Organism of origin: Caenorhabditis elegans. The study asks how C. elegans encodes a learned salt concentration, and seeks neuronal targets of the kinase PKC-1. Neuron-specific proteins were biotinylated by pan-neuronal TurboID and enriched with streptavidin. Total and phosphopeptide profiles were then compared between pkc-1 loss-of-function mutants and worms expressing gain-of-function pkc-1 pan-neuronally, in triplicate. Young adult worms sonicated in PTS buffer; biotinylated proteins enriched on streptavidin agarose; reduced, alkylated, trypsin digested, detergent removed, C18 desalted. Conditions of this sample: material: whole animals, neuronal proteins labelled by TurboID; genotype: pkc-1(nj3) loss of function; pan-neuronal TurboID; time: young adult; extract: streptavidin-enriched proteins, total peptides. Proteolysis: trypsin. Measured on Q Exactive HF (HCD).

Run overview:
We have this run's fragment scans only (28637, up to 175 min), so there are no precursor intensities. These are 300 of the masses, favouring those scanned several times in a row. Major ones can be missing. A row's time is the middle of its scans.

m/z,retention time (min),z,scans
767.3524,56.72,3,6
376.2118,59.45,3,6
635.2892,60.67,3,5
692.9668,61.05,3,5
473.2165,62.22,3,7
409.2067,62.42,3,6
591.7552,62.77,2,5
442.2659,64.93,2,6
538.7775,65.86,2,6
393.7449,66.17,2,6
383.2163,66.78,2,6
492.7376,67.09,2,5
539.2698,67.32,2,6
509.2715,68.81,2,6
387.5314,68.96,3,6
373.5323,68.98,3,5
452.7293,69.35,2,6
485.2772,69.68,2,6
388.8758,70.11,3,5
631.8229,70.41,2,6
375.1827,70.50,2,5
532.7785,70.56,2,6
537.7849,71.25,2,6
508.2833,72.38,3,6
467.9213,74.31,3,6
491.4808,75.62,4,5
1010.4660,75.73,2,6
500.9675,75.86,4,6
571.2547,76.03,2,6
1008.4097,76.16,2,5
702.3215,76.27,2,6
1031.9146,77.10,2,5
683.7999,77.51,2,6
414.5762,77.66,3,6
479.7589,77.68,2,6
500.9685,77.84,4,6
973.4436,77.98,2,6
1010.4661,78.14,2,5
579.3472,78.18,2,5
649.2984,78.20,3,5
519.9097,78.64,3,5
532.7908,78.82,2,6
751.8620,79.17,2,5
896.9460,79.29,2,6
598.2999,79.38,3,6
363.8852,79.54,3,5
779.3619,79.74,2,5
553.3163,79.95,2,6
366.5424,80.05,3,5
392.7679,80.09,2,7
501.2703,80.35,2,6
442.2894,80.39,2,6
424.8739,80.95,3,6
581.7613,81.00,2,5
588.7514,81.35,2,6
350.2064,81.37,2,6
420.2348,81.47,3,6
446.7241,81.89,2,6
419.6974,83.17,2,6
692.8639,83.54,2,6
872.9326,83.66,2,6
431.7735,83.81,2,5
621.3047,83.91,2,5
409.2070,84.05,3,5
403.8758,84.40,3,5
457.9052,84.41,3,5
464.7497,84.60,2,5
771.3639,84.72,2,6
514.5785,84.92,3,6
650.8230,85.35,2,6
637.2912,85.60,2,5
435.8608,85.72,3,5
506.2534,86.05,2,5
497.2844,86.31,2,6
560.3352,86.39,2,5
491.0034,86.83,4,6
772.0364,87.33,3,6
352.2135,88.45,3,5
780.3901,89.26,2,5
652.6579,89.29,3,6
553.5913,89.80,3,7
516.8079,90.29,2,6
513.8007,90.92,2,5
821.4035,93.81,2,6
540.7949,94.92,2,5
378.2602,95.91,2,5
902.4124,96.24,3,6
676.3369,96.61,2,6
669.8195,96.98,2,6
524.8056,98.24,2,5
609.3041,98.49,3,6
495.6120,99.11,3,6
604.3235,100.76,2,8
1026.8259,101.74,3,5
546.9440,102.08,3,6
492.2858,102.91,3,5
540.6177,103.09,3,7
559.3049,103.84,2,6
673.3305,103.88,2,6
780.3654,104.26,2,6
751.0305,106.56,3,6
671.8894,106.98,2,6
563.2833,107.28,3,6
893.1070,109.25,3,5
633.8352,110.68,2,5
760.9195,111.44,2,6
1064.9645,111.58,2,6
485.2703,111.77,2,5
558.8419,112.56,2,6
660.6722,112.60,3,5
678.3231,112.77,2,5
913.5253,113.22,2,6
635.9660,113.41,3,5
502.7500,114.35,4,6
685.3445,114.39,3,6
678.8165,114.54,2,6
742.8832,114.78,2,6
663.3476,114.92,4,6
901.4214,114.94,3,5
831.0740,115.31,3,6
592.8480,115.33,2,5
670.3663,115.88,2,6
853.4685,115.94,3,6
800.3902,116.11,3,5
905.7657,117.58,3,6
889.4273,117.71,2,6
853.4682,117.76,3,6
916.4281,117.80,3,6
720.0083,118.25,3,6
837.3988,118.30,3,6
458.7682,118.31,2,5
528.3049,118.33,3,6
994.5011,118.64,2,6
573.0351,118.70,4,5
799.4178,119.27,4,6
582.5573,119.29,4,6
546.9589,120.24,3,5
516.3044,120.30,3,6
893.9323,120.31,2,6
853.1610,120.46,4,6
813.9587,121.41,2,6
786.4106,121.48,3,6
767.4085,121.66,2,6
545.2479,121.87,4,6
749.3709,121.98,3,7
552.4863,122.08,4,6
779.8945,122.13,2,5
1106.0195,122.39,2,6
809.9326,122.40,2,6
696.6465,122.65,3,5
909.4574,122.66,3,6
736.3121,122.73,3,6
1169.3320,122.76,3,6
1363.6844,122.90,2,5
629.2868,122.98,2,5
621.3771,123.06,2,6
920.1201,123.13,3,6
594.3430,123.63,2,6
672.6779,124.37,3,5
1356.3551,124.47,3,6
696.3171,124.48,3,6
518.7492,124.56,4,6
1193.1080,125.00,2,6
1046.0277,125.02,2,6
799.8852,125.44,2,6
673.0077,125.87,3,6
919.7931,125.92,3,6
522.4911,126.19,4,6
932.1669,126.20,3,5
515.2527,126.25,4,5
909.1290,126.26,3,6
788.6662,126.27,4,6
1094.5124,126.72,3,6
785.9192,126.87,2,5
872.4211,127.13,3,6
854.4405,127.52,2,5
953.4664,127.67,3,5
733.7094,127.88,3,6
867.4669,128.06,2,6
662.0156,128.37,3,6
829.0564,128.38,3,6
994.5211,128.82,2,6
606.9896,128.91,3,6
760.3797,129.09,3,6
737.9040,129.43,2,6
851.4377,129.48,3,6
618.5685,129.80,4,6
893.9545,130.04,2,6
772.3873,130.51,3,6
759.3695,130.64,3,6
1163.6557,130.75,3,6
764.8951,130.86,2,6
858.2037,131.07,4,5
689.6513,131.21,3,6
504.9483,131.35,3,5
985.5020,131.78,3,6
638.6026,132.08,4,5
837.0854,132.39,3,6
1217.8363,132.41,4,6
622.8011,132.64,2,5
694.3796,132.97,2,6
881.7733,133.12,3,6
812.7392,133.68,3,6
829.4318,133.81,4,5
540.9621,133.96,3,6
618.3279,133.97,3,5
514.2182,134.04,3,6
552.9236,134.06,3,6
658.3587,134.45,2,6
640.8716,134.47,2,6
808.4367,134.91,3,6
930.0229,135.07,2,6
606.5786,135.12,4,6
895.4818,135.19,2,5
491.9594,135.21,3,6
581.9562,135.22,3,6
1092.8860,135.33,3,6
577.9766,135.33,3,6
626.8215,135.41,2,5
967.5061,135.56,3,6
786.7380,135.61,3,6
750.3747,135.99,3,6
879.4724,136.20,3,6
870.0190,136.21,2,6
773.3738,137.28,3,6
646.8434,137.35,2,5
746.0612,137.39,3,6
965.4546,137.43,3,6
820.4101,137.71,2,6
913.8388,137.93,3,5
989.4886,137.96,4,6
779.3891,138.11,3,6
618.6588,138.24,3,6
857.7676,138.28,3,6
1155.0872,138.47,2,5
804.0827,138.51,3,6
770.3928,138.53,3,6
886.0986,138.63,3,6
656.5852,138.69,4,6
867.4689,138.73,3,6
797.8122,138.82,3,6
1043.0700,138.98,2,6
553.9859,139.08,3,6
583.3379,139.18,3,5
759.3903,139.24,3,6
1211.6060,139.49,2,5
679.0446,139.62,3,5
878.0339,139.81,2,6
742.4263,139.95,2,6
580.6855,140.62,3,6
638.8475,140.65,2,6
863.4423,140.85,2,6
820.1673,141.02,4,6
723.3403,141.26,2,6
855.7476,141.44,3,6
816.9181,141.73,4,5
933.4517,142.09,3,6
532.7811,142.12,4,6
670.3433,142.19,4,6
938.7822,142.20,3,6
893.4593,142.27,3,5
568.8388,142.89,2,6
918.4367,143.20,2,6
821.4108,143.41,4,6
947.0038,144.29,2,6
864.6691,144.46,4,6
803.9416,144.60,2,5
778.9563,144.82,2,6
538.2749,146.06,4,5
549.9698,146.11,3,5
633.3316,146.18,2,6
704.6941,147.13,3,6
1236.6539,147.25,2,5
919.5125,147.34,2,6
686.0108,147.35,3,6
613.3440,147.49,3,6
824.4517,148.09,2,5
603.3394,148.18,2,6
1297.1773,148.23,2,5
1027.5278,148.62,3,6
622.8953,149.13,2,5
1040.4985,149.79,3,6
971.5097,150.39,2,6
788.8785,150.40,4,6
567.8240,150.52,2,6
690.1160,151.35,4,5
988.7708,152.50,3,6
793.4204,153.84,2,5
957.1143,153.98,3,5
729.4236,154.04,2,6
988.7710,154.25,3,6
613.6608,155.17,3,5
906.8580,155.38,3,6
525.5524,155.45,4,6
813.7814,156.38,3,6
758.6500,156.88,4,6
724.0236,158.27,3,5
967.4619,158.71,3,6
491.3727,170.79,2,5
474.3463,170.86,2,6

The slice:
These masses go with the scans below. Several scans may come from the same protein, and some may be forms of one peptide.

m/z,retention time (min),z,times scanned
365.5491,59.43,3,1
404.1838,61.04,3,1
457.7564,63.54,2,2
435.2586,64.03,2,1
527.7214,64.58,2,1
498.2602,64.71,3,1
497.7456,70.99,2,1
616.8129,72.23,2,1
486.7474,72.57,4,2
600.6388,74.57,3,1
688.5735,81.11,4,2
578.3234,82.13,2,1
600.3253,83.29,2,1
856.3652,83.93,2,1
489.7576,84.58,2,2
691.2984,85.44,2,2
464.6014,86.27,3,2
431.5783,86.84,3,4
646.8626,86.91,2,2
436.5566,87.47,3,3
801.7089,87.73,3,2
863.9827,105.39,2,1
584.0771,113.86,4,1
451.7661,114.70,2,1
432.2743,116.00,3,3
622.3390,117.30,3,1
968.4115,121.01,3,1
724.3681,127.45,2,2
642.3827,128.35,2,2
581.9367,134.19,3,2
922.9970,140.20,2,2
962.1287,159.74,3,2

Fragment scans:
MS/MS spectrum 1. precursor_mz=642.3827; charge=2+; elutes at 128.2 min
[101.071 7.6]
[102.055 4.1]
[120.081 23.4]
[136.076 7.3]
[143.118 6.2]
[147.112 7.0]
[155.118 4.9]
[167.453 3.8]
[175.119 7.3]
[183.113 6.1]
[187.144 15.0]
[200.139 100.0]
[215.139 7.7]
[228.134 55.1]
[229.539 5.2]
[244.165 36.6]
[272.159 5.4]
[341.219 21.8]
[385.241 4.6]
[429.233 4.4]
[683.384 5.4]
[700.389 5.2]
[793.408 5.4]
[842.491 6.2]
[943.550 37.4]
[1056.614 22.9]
Peak labels:
mz,ion
147.112,y1 +K
244.165,y2 +P
842.491,y8
943.550,y9 +T
1056.614,y10 +I
228.134,b2 +NL
341.219,b3 +I
200.139,a2
187.144,int. IT-28
215.139,int. IT
272.159,int. ITG
385.241,int. LITG
429.233,int. LTVD
Sequences that fit:
- NLITGLLTVDPK	0.90

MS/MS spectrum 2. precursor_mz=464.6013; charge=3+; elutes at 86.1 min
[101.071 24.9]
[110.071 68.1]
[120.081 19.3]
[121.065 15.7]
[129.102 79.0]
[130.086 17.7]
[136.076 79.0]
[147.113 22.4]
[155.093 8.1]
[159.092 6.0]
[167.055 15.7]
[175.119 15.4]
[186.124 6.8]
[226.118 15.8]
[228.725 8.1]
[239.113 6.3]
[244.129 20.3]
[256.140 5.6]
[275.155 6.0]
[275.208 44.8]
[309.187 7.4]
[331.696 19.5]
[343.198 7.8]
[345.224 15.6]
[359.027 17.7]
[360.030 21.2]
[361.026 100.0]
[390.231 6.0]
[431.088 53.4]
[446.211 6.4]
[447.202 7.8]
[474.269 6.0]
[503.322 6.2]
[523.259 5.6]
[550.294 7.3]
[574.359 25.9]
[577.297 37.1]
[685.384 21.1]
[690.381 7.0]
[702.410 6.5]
Peak labels:
mz,ion
147.113,y1 +K
275.208,y2 +K
390.231,y3 +D
503.322,y4 +L
574.359,y5 +A
702.410,y6 +Q
577.297,b5
690.381,b6 +I
129.102,y1-18
130.086,y1-17
685.384,y6-17
343.198,y6-17^2+
446.211,b4-18
550.294,b10-18^2+
101.071,immonium Q
136.076,immonium Y
Sequences that fit:
- YGKDIIQALDKK	0.99

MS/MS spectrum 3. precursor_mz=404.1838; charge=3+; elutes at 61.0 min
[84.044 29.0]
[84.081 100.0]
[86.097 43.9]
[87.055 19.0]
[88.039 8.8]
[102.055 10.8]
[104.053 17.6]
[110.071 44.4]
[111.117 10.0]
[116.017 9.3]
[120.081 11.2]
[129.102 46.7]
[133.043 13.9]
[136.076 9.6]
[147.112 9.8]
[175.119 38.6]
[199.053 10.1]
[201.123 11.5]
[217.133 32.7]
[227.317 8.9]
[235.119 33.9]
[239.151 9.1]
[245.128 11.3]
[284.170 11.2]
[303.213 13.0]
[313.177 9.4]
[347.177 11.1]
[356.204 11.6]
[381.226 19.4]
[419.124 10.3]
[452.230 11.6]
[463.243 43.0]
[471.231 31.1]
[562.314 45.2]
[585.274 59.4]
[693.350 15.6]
Peak labels:
mz,ion
175.119,y1 +R
303.213,y2 +K
463.243,y3 +C(cam)
562.314,y4 +V
693.350,y5 +M
347.177,y5^2+
419.124,b3 +C(cam)EE
452.230,y7-18^2+
133.043,a1
84.044,immonium E-18
84.081,immonium K-17
102.055,immonium E
104.053,immonium M
Sequences that fit:
- C(cam)EEVMVC(cam)KR	0.99

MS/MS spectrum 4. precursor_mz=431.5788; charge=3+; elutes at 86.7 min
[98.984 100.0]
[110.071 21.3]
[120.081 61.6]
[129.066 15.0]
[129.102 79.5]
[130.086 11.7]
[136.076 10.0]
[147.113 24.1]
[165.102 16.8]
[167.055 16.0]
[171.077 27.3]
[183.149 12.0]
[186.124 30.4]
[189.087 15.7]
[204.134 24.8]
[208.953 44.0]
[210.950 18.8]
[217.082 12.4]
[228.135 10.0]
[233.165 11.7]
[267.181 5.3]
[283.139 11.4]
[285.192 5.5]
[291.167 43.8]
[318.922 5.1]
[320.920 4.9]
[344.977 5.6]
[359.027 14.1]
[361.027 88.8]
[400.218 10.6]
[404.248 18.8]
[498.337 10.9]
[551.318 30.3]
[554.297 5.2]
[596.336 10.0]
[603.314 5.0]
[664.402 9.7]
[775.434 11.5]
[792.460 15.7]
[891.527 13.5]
Peak labels:
mz,ion
147.113,y1 +K
204.134,y2 +G
291.167,y3 +S
404.248,y4 +L
551.318,y5 +F
664.402,y6 +I
792.460,y7 +Q
891.527,y8 +V
596.336,y11^2+ +DGK
217.082,b2 +TD
129.102,y1-18
130.086,y1-17
186.124,y2-18
775.434,y7-17
189.087,a2
285.192,int. GKV
400.218,int. DGKV
120.081,immonium F
Sequences that fit:
- TDGKVQIFLSGK	0.99

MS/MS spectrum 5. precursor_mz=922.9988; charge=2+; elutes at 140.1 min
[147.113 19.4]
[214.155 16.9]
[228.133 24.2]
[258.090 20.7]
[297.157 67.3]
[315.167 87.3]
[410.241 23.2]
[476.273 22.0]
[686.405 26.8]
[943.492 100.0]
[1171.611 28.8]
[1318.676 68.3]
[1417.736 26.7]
Peak labels:
mz,ion
147.113,y1 +K
476.273,y4 +TDL
686.405,y6 +PI
943.492,y8 +PC(cam)
1171.611,y10 +DL
1318.676,y11 +F
1417.736,y12 +V
228.133,b2 +IN
315.167,b3 +S
297.157,b3-18
410.241,b4-18
258.090,int. PC(cam)
Sequences that fit:
- INSLVFDLPC(cam)PITDLK	0.99

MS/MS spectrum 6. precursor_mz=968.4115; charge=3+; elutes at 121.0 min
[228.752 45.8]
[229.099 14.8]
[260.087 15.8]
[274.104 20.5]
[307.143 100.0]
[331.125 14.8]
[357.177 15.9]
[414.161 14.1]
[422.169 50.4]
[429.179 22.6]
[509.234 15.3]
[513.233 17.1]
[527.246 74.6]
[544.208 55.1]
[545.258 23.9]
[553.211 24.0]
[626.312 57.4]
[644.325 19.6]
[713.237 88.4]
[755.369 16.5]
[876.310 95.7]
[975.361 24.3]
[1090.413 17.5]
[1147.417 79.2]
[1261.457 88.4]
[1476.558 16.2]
Peak labels:
mz,ion
307.143,y2 +C(cam)K
422.169,y3 +D
553.211,y4 +M
713.237,y5 +C(cam)
876.310,y6 +Y
975.361,y7 +V
1090.413,y8 +D
1147.417,y9 +G
1261.457,y10 +N
260.087,b3 +GSD
331.125,b4 +A
545.258,b6 +TL
644.325,b7 +V
414.161,b5-18
527.246,b6-18
626.312,b7-18
755.369,b8-18
229.099,int. PM
274.104,int. SDA
357.177,int. EIN
429.179,int. PMAE
544.208,int. PMAED
Sequences that fit:
- GSDATLVEINPMAEDVNGDVYC(cam)MDC(cam)K	0.99

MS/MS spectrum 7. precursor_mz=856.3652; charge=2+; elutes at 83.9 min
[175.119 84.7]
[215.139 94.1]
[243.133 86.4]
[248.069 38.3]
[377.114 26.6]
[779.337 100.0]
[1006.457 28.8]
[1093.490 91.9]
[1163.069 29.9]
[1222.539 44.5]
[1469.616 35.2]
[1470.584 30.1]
Peak labels:
mz,ion
175.119,y1 +R
779.337,y6
1006.457,y8 +NI
1093.490,y9 +S
1222.539,y10 +E
1469.616,y12 +SC(cam)
243.133,b2 +LE
215.139,a2
248.069,int. SC(cam)
377.114,int. ESC(cam)
Sequences that fit:
- LESC(cam)ESNIC(cam)SEIDR	0.90

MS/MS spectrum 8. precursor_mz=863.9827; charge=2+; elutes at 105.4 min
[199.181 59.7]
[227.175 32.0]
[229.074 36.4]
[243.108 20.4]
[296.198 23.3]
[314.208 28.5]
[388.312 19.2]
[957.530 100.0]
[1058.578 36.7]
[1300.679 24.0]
Peak labels:
mz,ion
957.530,y8
1058.578,y9 +T
1300.679,y11 +NQ
227.175,b2 +IL
314.208,b3 +S
296.198,b3-18
199.181,a2
243.108,int. NQ
Sequences that fit:
- ILSLNQTPTEQLIEK	0.90

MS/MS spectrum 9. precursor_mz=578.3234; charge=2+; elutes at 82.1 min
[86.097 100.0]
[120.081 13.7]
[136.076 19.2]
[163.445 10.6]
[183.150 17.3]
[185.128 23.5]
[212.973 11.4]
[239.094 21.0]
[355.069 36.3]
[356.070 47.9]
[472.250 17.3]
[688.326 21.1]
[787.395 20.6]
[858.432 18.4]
Peak labels:
mz,ion
472.250,y4
688.326,y6 +SE
787.395,y7 +V
858.432,y8 +A
185.128,b2 +AL
86.097,immonium L/I
Sequences that fit:
- ALIAVSEPEAR	0.99

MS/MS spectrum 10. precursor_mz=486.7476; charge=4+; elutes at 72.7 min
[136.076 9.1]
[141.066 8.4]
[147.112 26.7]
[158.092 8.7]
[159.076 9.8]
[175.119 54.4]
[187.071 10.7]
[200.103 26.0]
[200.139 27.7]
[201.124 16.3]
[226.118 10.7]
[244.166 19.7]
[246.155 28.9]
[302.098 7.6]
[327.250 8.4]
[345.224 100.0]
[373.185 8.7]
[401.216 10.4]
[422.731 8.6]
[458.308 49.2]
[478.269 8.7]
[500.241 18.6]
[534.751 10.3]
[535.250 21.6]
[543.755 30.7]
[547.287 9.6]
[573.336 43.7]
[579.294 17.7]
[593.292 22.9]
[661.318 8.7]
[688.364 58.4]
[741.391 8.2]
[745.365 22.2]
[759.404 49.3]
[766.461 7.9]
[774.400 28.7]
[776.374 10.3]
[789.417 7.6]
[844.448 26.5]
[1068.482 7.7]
Peak labels:
mz,ion
175.119,y1 +R
246.155,y2 +A
345.224,y3 +V
458.308,y4 +I
573.336,y5 +D
688.364,y6 +D
759.404,y7 +A
500.241,b9^2+
543.755,b10^2+ +S
593.292,b11^2+ +V
158.092,y1-17
741.391,y7-18
534.751,b10-18^2+
535.250,b10-17^2+
141.066,int. GT-18
159.076,int. GT
187.071,int. AD
226.118,int. PQ
302.098,int. ADD
Sequences that fit:
- KKEPQGTDDSVADDIVAR	0.99

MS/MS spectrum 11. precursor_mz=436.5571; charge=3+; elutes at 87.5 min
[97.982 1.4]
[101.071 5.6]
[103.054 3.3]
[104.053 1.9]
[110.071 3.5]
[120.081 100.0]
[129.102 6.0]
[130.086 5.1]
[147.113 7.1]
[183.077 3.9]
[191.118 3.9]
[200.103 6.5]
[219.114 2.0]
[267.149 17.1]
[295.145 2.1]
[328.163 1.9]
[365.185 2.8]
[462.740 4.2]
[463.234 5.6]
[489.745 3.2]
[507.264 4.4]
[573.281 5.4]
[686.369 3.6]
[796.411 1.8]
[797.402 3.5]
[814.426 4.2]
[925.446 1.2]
Peak labels:
mz,ion
147.113,y1 +K
365.185,y3 +SM
573.281,y5 +HA
686.369,y6 +L
814.426,y7 +Q
507.264,y9^2+ +AQ
295.145,b2 +FF
129.102,y1-18
130.086,y1-17
796.411,y7-18
797.402,y7-17
462.740,y8-18^2+
463.234,b8-18^2+
267.149,a2
191.118,int. FA-28
200.103,int. AQ
219.114,int. FA
328.163,int. AQQ
101.071,immonium Q
104.053,immonium M
110.071,immonium H
120.081,immonium F
Sequences that fit:
- FFAQQLHASMK	0.99

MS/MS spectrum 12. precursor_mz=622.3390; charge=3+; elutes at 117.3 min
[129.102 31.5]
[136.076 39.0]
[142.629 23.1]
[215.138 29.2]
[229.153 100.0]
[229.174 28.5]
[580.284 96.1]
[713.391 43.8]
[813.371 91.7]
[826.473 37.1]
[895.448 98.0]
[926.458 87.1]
Peak labels:
mz,ion
813.371,y7
926.458,y8 +L
713.391,b6
826.473,b7 +I
129.102,y1-18
229.153,y2-17
Sequences that fit:
- DLKLENILLDEEGHVK	0.90

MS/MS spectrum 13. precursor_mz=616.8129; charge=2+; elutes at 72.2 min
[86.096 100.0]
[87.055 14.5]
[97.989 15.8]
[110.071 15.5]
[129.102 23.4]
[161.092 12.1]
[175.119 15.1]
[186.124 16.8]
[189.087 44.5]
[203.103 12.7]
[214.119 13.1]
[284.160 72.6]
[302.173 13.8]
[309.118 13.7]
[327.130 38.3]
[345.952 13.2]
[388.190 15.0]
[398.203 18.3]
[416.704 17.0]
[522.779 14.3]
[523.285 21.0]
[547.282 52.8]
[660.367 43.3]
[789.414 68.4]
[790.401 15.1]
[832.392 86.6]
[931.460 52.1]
Peak labels: none
Sequences that fit: no peptide assigned

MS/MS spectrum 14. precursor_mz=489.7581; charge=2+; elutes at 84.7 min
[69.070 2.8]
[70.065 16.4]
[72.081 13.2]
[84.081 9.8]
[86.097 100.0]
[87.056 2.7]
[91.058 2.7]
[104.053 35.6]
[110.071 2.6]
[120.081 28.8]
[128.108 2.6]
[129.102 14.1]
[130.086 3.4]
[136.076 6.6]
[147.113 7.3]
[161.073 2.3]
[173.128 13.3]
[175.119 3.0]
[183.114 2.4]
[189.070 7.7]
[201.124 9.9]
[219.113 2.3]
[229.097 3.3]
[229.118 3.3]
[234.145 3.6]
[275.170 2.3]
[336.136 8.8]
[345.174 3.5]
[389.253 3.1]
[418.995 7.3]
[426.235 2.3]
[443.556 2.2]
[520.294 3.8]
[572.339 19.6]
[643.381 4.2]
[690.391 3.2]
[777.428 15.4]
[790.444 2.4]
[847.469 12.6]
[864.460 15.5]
Peak labels:
mz,ion
147.113,y1 +K
275.170,y2 +Q
572.339,y5 +PSL
643.381,y6 +A
790.444,y7 +F
847.469,y8 +G
189.070,b2 +MG
336.136,b3 +F
129.102,y1-18
130.086,y1-17
161.073,a2
173.128,int. SL-28
183.114,int. SL-18
201.124,int. SL
219.113,int. FA
426.235,int. PSLQ
70.065,immonium P
84.081,immonium K-17
86.097,immonium L/I
104.053,immonium M
120.081,immonium F
Sequences that fit:
- MGFAPSLQK	0.99

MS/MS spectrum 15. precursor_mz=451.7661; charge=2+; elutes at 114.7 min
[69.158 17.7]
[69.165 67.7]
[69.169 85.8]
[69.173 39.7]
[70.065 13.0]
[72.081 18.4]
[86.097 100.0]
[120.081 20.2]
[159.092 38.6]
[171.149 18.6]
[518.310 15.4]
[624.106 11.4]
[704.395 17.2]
Peak labels:
mz,ion
518.310,y4
704.395,y5 +W
171.149,a2
70.065,immonium P
72.081,immonium V
120.081,immonium F
159.092,immonium W
Sequences that fit:
- VVWPVFR	0.90

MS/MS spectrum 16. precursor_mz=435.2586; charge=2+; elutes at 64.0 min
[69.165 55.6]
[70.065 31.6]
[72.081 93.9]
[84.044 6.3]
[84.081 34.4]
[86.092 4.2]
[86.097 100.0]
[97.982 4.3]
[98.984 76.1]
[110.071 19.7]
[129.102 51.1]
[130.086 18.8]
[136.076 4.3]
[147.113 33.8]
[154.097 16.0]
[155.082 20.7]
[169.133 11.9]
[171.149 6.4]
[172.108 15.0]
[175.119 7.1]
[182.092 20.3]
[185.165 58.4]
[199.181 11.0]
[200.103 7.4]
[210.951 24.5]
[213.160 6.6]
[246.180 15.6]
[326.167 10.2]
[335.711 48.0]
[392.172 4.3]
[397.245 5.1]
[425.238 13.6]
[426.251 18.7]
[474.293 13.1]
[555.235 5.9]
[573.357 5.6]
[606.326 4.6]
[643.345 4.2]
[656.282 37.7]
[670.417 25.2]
Peak labels:
mz,ion
147.113,y1 +K
246.180,y2 +V
474.293,y4 +EV
573.357,y5 +V
670.417,y6 +P
335.711,y6^2+
200.103,b2 +QA
129.102,y1-18
130.086,y1-17
182.092,b2-18
606.326,b6-18
172.108,a2
426.251,prec-18^2+
425.238,int. PVEV
70.065,immonium P
72.081,immonium V
84.044,immonium E-18
84.081,immonium K-17
Sequences that fit:
- QAPVEVVK	0.90

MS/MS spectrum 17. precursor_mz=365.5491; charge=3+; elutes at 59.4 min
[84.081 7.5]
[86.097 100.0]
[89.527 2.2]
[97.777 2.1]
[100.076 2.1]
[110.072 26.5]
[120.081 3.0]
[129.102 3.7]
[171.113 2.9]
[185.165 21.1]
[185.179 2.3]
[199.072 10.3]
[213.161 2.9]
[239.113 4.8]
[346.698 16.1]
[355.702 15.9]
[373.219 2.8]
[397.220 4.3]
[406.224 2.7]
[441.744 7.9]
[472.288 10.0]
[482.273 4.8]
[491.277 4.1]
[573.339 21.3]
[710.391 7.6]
Peak labels:
mz,ion
373.219,y3 +TPR
472.288,y4 +V
573.339,y5 +T
710.391,y6 +H
355.702,y6^2+
406.224,y7^2+ +T
441.744,y8^2+ +A
491.277,y9^2+ +V
213.161,b2 +IV
346.698,y6-18^2+
397.220,y7-18^2+
482.273,y9-18^2+
185.165,a2
171.113,int. VA
239.113,int. TH
86.097,immonium L/I
110.072,immonium H
Sequences that fit:
- IVATHTVTPR	0.99

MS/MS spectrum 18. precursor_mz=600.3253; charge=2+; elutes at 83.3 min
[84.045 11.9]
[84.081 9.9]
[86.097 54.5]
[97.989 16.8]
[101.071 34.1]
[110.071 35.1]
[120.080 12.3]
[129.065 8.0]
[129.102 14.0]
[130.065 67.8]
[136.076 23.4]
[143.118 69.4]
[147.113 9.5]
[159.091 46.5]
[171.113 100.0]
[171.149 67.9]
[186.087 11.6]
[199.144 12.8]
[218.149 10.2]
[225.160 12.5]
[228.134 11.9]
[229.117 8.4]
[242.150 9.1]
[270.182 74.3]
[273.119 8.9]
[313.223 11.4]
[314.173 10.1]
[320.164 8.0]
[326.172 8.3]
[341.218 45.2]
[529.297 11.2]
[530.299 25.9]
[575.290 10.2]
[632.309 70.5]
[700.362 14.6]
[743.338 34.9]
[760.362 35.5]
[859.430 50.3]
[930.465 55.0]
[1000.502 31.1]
Peak labels:
mz,ion
147.113,y1 +K
218.149,y2 +A
575.290,y5 +PEM
632.309,y6 +G
760.362,y7 +Q
859.430,y8 +V
930.465,y9 +A
171.113,b2 +GL
270.182,b3 +V
341.218,b4 +A
129.102,y1-18
743.338,y7-17
143.118,a2
313.223,a4
186.087,int. QG
228.134,int. VQ
84.045,immonium E-18
84.081,immonium K-17
86.097,immonium L/I
101.071,immonium Q
Sequences that fit:
- GLVAVQGPEMAK	0.99

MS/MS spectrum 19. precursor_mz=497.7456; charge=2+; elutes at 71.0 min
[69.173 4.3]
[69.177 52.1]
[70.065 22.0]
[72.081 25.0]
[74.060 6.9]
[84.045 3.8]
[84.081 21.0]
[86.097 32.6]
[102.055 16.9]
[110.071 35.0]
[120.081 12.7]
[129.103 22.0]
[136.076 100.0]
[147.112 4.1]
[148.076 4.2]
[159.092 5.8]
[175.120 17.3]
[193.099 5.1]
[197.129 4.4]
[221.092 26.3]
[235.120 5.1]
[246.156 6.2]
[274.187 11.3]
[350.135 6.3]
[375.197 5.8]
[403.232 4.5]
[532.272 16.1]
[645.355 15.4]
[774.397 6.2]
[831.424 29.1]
Peak labels:
mz,ion
175.120,y1 +R
274.187,y2 +V
403.232,y3 +E
532.272,y4 +E
645.355,y5 +I
774.397,y6 +E
831.424,y7 +G
221.092,b2 +YG
350.135,b3 +E
193.099,a2
72.081,immonium V
84.045,immonium E-18
86.097,immonium L/I
102.055,immonium E
136.076,immonium Y
Sequences that fit:
- YGEIEEVR	0.99

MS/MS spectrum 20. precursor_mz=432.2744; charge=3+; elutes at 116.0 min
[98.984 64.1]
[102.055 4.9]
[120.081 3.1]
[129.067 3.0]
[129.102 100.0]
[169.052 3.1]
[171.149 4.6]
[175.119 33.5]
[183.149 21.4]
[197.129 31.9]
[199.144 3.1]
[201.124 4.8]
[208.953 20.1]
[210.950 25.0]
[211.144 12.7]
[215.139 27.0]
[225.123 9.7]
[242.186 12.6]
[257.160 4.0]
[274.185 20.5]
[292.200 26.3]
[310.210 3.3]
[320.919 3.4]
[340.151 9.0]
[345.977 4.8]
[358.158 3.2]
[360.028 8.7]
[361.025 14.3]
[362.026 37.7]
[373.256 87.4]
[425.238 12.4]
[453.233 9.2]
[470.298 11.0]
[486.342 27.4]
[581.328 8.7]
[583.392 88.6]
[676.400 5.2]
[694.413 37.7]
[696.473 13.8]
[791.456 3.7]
Peak labels:
mz,ion
175.119,y1 +R
274.185,y2 +V
373.256,y3 +V
486.342,y4 +I
583.392,y5 +P
292.200,y5^2+
696.473,y6 +I
358.158,b3 +ELD
257.160,y2-17
225.123,b2-18
340.151,b3-18
453.233,b4-18
581.328,b5-18
694.413,b6-18
791.456,b7-18
102.055,a1
215.139,a2
171.149,int. VV-28
183.149,int. IP-28
199.144,int. VV
211.144,int. IP
242.186,int. LK
310.210,int. PIV
470.298,int. LDLK
Sequences that fit:
- ELDLKIPIVVR	0.99

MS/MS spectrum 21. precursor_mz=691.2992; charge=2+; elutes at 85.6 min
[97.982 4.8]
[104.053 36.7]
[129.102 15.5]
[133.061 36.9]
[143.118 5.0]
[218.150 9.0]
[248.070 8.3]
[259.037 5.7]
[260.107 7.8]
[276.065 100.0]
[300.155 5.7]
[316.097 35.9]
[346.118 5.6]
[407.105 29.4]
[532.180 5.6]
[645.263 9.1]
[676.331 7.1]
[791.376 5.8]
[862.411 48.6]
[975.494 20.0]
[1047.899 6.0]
Peak labels:
mz,ion
218.150,y2 +KA
791.376,y7
862.411,y8 +A
975.494,y9 +I
276.065,b2 +DC(cam)
407.105,b3 +M
248.070,a2
300.155,int. IAD
346.118,int. C(cam)GQ
104.053,immonium M
Sequences that fit:
- DC(cam)MIADC(cam)GQLKA	0.90

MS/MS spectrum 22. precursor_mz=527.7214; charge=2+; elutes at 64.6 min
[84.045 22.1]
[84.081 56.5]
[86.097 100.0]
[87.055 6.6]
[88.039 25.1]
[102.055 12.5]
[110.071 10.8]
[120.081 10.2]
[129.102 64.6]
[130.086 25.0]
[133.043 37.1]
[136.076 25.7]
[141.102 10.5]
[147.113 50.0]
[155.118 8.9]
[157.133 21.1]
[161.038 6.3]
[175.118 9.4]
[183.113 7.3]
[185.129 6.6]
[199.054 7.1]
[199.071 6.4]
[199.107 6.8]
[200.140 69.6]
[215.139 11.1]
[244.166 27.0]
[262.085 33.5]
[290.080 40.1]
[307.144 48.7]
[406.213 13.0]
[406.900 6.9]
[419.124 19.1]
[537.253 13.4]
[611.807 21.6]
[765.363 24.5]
Compared with scan 3, the neutral mass is about 156.10 Da lighter. Shared peaks include that scan's b3. Moved by the same mass: scan 3's y2 to 147.113 (y1 here), y3 to 307.144 (y2 here), y4 to 406.213 (y3 here), y5 to 537.253 (y4 here).
Peak labels:
mz,ion
147.113,y1 +K
307.144,y2 +C(cam)
406.213,y3 +V
537.253,y4 +M
765.363,y6 +EV
290.080,b2 +C(cam)E
419.124,b3 +E
129.102,y1-18
130.086,y1-17
133.043,a1
262.085,a2
84.045,immonium E-18
84.081,immonium K-17
102.055,immonium E
Sequences that fit:
- C(cam)EEVMVC(cam)K	0.99

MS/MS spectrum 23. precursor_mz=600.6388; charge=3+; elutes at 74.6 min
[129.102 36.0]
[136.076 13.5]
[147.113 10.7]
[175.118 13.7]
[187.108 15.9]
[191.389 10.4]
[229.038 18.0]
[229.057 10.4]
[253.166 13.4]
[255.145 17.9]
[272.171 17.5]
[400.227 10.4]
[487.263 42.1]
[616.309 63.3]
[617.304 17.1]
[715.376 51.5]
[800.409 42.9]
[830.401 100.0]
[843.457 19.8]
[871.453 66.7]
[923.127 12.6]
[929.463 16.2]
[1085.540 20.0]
Peak labels:
mz,ion
175.118,y1 +R
272.171,y2 +P
400.227,y3 +Q
487.263,y4 +S
616.309,y5 +E
715.376,y6 +V
830.401,y7 +D
929.463,y8 +V
800.409,b8
871.453,b9 +A
1085.540,b11 +VD
255.145,y2-17
253.166,b2-17
843.457,a9
Sequences that fit:
- IRPASSMGAVDVESQPR	0.99

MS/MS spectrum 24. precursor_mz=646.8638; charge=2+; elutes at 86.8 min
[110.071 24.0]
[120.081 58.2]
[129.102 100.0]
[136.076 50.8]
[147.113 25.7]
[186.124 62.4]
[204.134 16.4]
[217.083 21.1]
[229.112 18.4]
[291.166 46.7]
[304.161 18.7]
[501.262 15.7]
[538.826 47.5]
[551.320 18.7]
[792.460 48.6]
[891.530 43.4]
The same neutral mass as scan 4, at another charge and at about the same time. The peaks in common include that scan's b2, y1, y2, y3, y5, y7 and y8.
Peak labels:
mz,ion
147.113,y1 +K
204.134,y2 +G
291.166,y3 +S
551.320,y5 +FL
792.460,y7 +QI
891.530,y8 +V
538.826,y10^2+ +GK
217.083,b2 +TD
501.262,b5 +GKV
129.102,y1-18
186.124,y2-18
120.081,immonium F
Sequences that fit:
- TDGKVQIFLSGK	0.99

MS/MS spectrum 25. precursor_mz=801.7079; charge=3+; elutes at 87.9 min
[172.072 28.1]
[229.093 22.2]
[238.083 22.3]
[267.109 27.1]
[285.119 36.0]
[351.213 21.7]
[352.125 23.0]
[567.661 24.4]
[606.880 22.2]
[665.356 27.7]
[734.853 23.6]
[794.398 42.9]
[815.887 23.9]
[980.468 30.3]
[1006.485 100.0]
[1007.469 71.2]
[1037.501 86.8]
Peak labels:
mz,ion
665.356,y5
794.398,y6 +E
1006.485,y8 +PD
815.887,y13^2+
980.468,y16^2+ +ESI
1037.501,y18^2+ +GG
172.072,b2 +GN
229.093,b3 +G
Sequences that fit:
- GNGTGGESIYGEKFPDENFKEK	0.90

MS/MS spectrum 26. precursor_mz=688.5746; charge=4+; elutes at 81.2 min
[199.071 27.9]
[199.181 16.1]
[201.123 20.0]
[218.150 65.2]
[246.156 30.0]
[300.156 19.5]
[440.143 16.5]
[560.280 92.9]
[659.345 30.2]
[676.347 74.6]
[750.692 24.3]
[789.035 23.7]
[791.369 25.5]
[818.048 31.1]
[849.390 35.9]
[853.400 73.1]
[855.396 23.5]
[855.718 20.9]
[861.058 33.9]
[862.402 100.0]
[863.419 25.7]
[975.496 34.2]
Against scan 21, this peptide measures about 1369.69 Da heavier. The peaks in common include that scan's y2, y7, y8 and y9.
Peak labels:
mz,ion
218.150,y2 +KA
676.347,y6
791.369,y7 +D
862.402,y8 +A
975.496,y9 +I
853.400,y15^2+
750.692,y21^3+
789.035,y22^3+ +N(deam)
818.048,y23^3+ +S
861.058,y24^3+ +E
300.156,b3 +AVE
201.123,y2-17
Sequences that fit:
- AVESN(deam)GSQSGKPVKDC(cam)MIADC(cam)GQLKA	0.75

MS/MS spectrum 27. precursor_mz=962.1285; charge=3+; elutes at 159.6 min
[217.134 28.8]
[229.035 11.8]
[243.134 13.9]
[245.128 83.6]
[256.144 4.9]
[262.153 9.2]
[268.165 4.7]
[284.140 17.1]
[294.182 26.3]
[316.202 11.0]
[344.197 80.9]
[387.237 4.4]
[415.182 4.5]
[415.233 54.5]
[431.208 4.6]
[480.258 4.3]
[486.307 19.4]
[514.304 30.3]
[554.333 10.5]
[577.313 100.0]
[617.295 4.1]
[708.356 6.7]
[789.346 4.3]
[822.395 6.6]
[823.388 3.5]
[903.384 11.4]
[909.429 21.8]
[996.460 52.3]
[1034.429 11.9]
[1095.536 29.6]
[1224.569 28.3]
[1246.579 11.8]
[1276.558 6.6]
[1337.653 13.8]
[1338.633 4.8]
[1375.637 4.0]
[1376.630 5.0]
Peak labels: none
Sequences that fit: no peptide assigned
Some peaks fit a peptide that may have been co-isolated: AVPFVPISGFNGDNMLEVSSNMPWFK, 3+, precursor 961.80. Ions: b3 268.165, y2 294.182, b4 415.233, y3 480.258, b5 514.304, y4 577.313, y5 708.356, y6 822.395, y7 909.429, y8 996.460, y9 1095.536, y10 1224.569, y11 1337.653

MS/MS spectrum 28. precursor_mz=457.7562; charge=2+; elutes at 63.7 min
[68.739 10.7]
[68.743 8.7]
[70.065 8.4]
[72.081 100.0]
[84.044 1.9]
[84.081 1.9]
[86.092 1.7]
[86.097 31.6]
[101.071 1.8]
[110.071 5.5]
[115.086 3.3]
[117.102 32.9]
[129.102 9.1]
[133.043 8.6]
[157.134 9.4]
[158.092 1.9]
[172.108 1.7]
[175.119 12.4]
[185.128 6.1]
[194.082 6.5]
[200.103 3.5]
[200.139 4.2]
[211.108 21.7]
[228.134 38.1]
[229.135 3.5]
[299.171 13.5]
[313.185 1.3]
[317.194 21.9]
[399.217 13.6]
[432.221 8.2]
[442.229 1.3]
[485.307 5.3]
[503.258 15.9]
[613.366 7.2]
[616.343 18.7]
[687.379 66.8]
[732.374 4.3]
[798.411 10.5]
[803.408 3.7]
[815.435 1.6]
Peak labels:
mz,ion
175.119,y1 +R
616.343,y5
687.379,y6 +A
815.435,y7 +Q
228.134,b2 +VQ
299.171,b3 +A
158.092,y1-17
798.411,y7-17
399.217,y7-18^2+
211.108,b2-17
200.139,a2
172.108,int. QA-28
200.103,int. QA
442.229,int. AQEI
72.081,immonium V
84.044,immonium E-18
86.097,immonium L/I
101.071,immonium Q
Sequences that fit:
- VQAAQEIR	0.98

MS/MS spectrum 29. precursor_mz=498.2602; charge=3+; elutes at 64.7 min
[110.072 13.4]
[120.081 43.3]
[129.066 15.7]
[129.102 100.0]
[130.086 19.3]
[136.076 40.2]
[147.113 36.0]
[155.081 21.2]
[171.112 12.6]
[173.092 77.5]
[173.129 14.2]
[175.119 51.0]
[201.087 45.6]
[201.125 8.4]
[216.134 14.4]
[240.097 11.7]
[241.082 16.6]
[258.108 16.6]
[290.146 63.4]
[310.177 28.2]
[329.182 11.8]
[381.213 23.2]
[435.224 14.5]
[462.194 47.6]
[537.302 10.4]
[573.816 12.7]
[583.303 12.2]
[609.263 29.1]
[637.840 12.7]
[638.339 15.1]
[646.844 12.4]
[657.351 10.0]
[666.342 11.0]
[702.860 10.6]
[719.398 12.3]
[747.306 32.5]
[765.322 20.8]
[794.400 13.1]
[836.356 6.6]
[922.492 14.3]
Peak labels:
mz,ion
147.113,y1 +K
310.177,y2 +Y
381.213,y3 +A
537.302,y5 +GV
666.342,y6 +E
794.400,y7 +Q
922.492,y8 +K
646.844,y11^2+ +EQL
201.087,b2 +AE
129.102,y1-18
130.086,y1-17
573.816,y10-17^2+
637.840,y11-18^2+
638.339,y11-17^2+
702.860,y12-17^2+
583.303,b11-18^2+
173.092,a2
171.112,int. VA
240.097,int. EQ-18
258.108,int. EQ
136.076,immonium Y
Sequences that fit:
- AEEQLKQEGVAYK	0.99

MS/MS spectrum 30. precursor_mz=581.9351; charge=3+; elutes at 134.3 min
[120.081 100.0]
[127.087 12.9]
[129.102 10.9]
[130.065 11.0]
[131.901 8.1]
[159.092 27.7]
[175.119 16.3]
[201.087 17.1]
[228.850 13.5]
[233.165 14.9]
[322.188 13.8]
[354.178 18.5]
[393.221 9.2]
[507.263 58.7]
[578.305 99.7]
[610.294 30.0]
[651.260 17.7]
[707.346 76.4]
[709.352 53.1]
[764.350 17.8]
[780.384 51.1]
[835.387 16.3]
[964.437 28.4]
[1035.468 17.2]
Peak labels:
mz,ion
175.119,y1 +R
322.188,y2 +F
393.221,y3 +A
507.263,y4 +N
578.305,y5 +A
709.352,y6 +M
780.384,y7 +A
651.260,b5
764.350,b6 +L
835.387,b7 +A
964.437,b8 +E
1035.468,b9 +A
201.087,int. AE
120.081,immonium F
Sequences that fit:
- KDYEDLAEAMANAFR	0.90

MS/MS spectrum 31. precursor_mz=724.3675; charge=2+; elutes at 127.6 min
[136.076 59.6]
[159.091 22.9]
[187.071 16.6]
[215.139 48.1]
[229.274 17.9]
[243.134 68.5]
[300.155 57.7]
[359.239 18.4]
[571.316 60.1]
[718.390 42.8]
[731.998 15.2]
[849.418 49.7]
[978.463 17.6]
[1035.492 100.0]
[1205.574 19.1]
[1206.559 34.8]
Peak labels:
mz,ion
359.239,y3 +ALR
571.316,y5 +PD
718.390,y6 +F
849.418,y7 +M
978.463,y8 +E
1035.492,y9 +G
1205.574,y11 +GL
243.134,b2 +IE
300.155,b3 +G
215.139,a2
187.071,int. EG
Sequences that fit:
- IEGLGEMFPDALR	0.99

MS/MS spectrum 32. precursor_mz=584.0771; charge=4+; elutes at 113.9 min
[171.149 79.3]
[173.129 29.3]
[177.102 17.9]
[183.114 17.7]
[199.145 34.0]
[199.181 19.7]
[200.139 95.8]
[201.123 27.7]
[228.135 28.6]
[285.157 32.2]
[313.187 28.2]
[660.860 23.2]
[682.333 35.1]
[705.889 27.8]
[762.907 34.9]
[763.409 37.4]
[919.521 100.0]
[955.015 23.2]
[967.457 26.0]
Peak labels:
mz,ion
919.521,y8
660.860,y12^2+
762.907,y14^2+ +GF
199.145,b2 +VV
313.187,b3 +N
171.149,a2
200.139,int. AK
228.135,int. NI
285.157,int. NIG
763.409,y14^2+ isotope
Sequences that fit:
- VVNIGGLGVGFDSAKPLTGEFKK	0.60

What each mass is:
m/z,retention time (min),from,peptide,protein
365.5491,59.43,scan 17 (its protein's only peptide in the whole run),IVATHTVTPR,syd-9 (rests on one peptide)
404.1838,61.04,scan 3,C(cam)EEVMVC(cam)KR,suca-1
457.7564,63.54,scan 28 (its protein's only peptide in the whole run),VQAAQEIR,G_PROTEIN_RECEP_F1_2 domain-containing protein (A0A3P6MYD2) (rests on one peptide)
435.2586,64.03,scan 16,QAPVEVVK,gcst-1
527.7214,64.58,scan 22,C(cam)EEVMVC(cam)K,suca-1
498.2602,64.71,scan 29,AEEQLKQEGVAYK,dld-1
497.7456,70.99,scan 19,YGEIEEVR,gtbp-1
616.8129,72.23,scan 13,not assigned,-
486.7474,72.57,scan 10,KKEPQGTDDSVADDIVAR,sars-1
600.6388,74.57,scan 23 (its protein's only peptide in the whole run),IRPASSMGAVDVESQPR,mct-6 (rests on one peptide)
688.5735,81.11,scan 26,AVESN(deam)GSQSGKPVKDC(cam)MIADC(cam)GQLKA (uncertain),"cyn-3, if the peptide is right"
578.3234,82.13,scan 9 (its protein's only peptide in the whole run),ALIAVSEPEAR,pezo-1 (rests on one peptide)
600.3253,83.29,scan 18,GLVAVQGPEMAK,gcst-1
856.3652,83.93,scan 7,LESC(cam)ESNIC(cam)SEIDR,BAI1-associated protein 3 (A0A4V0IJX7)
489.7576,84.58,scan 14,MGFAPSLQK,asp-6
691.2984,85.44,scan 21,DC(cam)MIADC(cam)GQLKA,cyn-3
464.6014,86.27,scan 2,YGKDIIQALDKK,nex-1
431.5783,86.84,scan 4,TDGKVQIFLSGK,rpl-24
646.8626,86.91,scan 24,TDGKVQIFLSGK,rpl-24
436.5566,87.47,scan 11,FFAQQLHASMK,nex-1
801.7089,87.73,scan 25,GNGTGGESIYGEKFPDENFKEK,cyn-3 (or a close relative)
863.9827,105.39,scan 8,ILSLNQTPTEQLIEK,BAI1-associated protein 3 (A0A4V0IJX7)
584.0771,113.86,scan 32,VVNIGGLGVGFDSAKPLTGEFKK (uncertain),"ugt-62, if the peptide is right"
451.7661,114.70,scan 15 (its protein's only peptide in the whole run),VVWPVFR,cgr-1 (rests on one peptide)
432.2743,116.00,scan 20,ELDLKIPIVVR,suca-1
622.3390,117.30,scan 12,DLKLENILLDEEGHVK,rskn-2
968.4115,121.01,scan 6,GSDATLVEINPMAEDVNGDVYC(cam)MDC(cam)K,suca-1
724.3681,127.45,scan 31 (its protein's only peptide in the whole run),IEGLGEMFPDALR,tomm-22 (rests on one peptide)
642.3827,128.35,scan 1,NLITGLLTVDPK,rskn-2
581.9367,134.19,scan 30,KDYEDLAEAMANAFR,vha-13
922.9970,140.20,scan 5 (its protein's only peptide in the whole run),INSLVFDLPC(cam)PITDLK,npp-18 (rests on one peptide)
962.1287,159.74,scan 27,not assigned,-

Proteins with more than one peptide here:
- Scans 1 and 12: 2 peptides of Putative ribosomal protein S6 kinase alpha-2 (rskn-2, Q18846). These scans cover residues 145-160 and 628-639 of its 772 residues.
- Scans 2 and 11: 2 peptides of Annexin (nex-1, G5EEA8). These scans cover residues 58-69 and 248-258 of its 322 residues.
- Scans 3, 6, 20 and 22: 4 peptides of Succinate--CoA ligase [ADP-forming] subunit beta, mitochondrial (suca-1, P53588). These scans cover residues 123-131, 220-245 and 369-379 of its 435 residues.
- Scans 7 and 8: 2 peptides of BAI1-associated protein 3 (CELE_F54G2.1, A0A4V0IJX7). These scans cover residues 853-866 and 990-1004 of its 1193 residues.
- Scans 16 and 18: 2 peptides of Aminomethyltransferase (gcst-1, Q22968). These scans cover residues 172-183 and 383-390 of its 402 residues.
- Scans 21 and 25: 2 peptides of Peptidyl-prolyl cis-trans isomerase 3 (cyn-3, P52011). These scans cover residues 77-98 and 162-173 of its 173 residues. 1 of the peptides could also come from a close relative. Scan 26 may belong here too.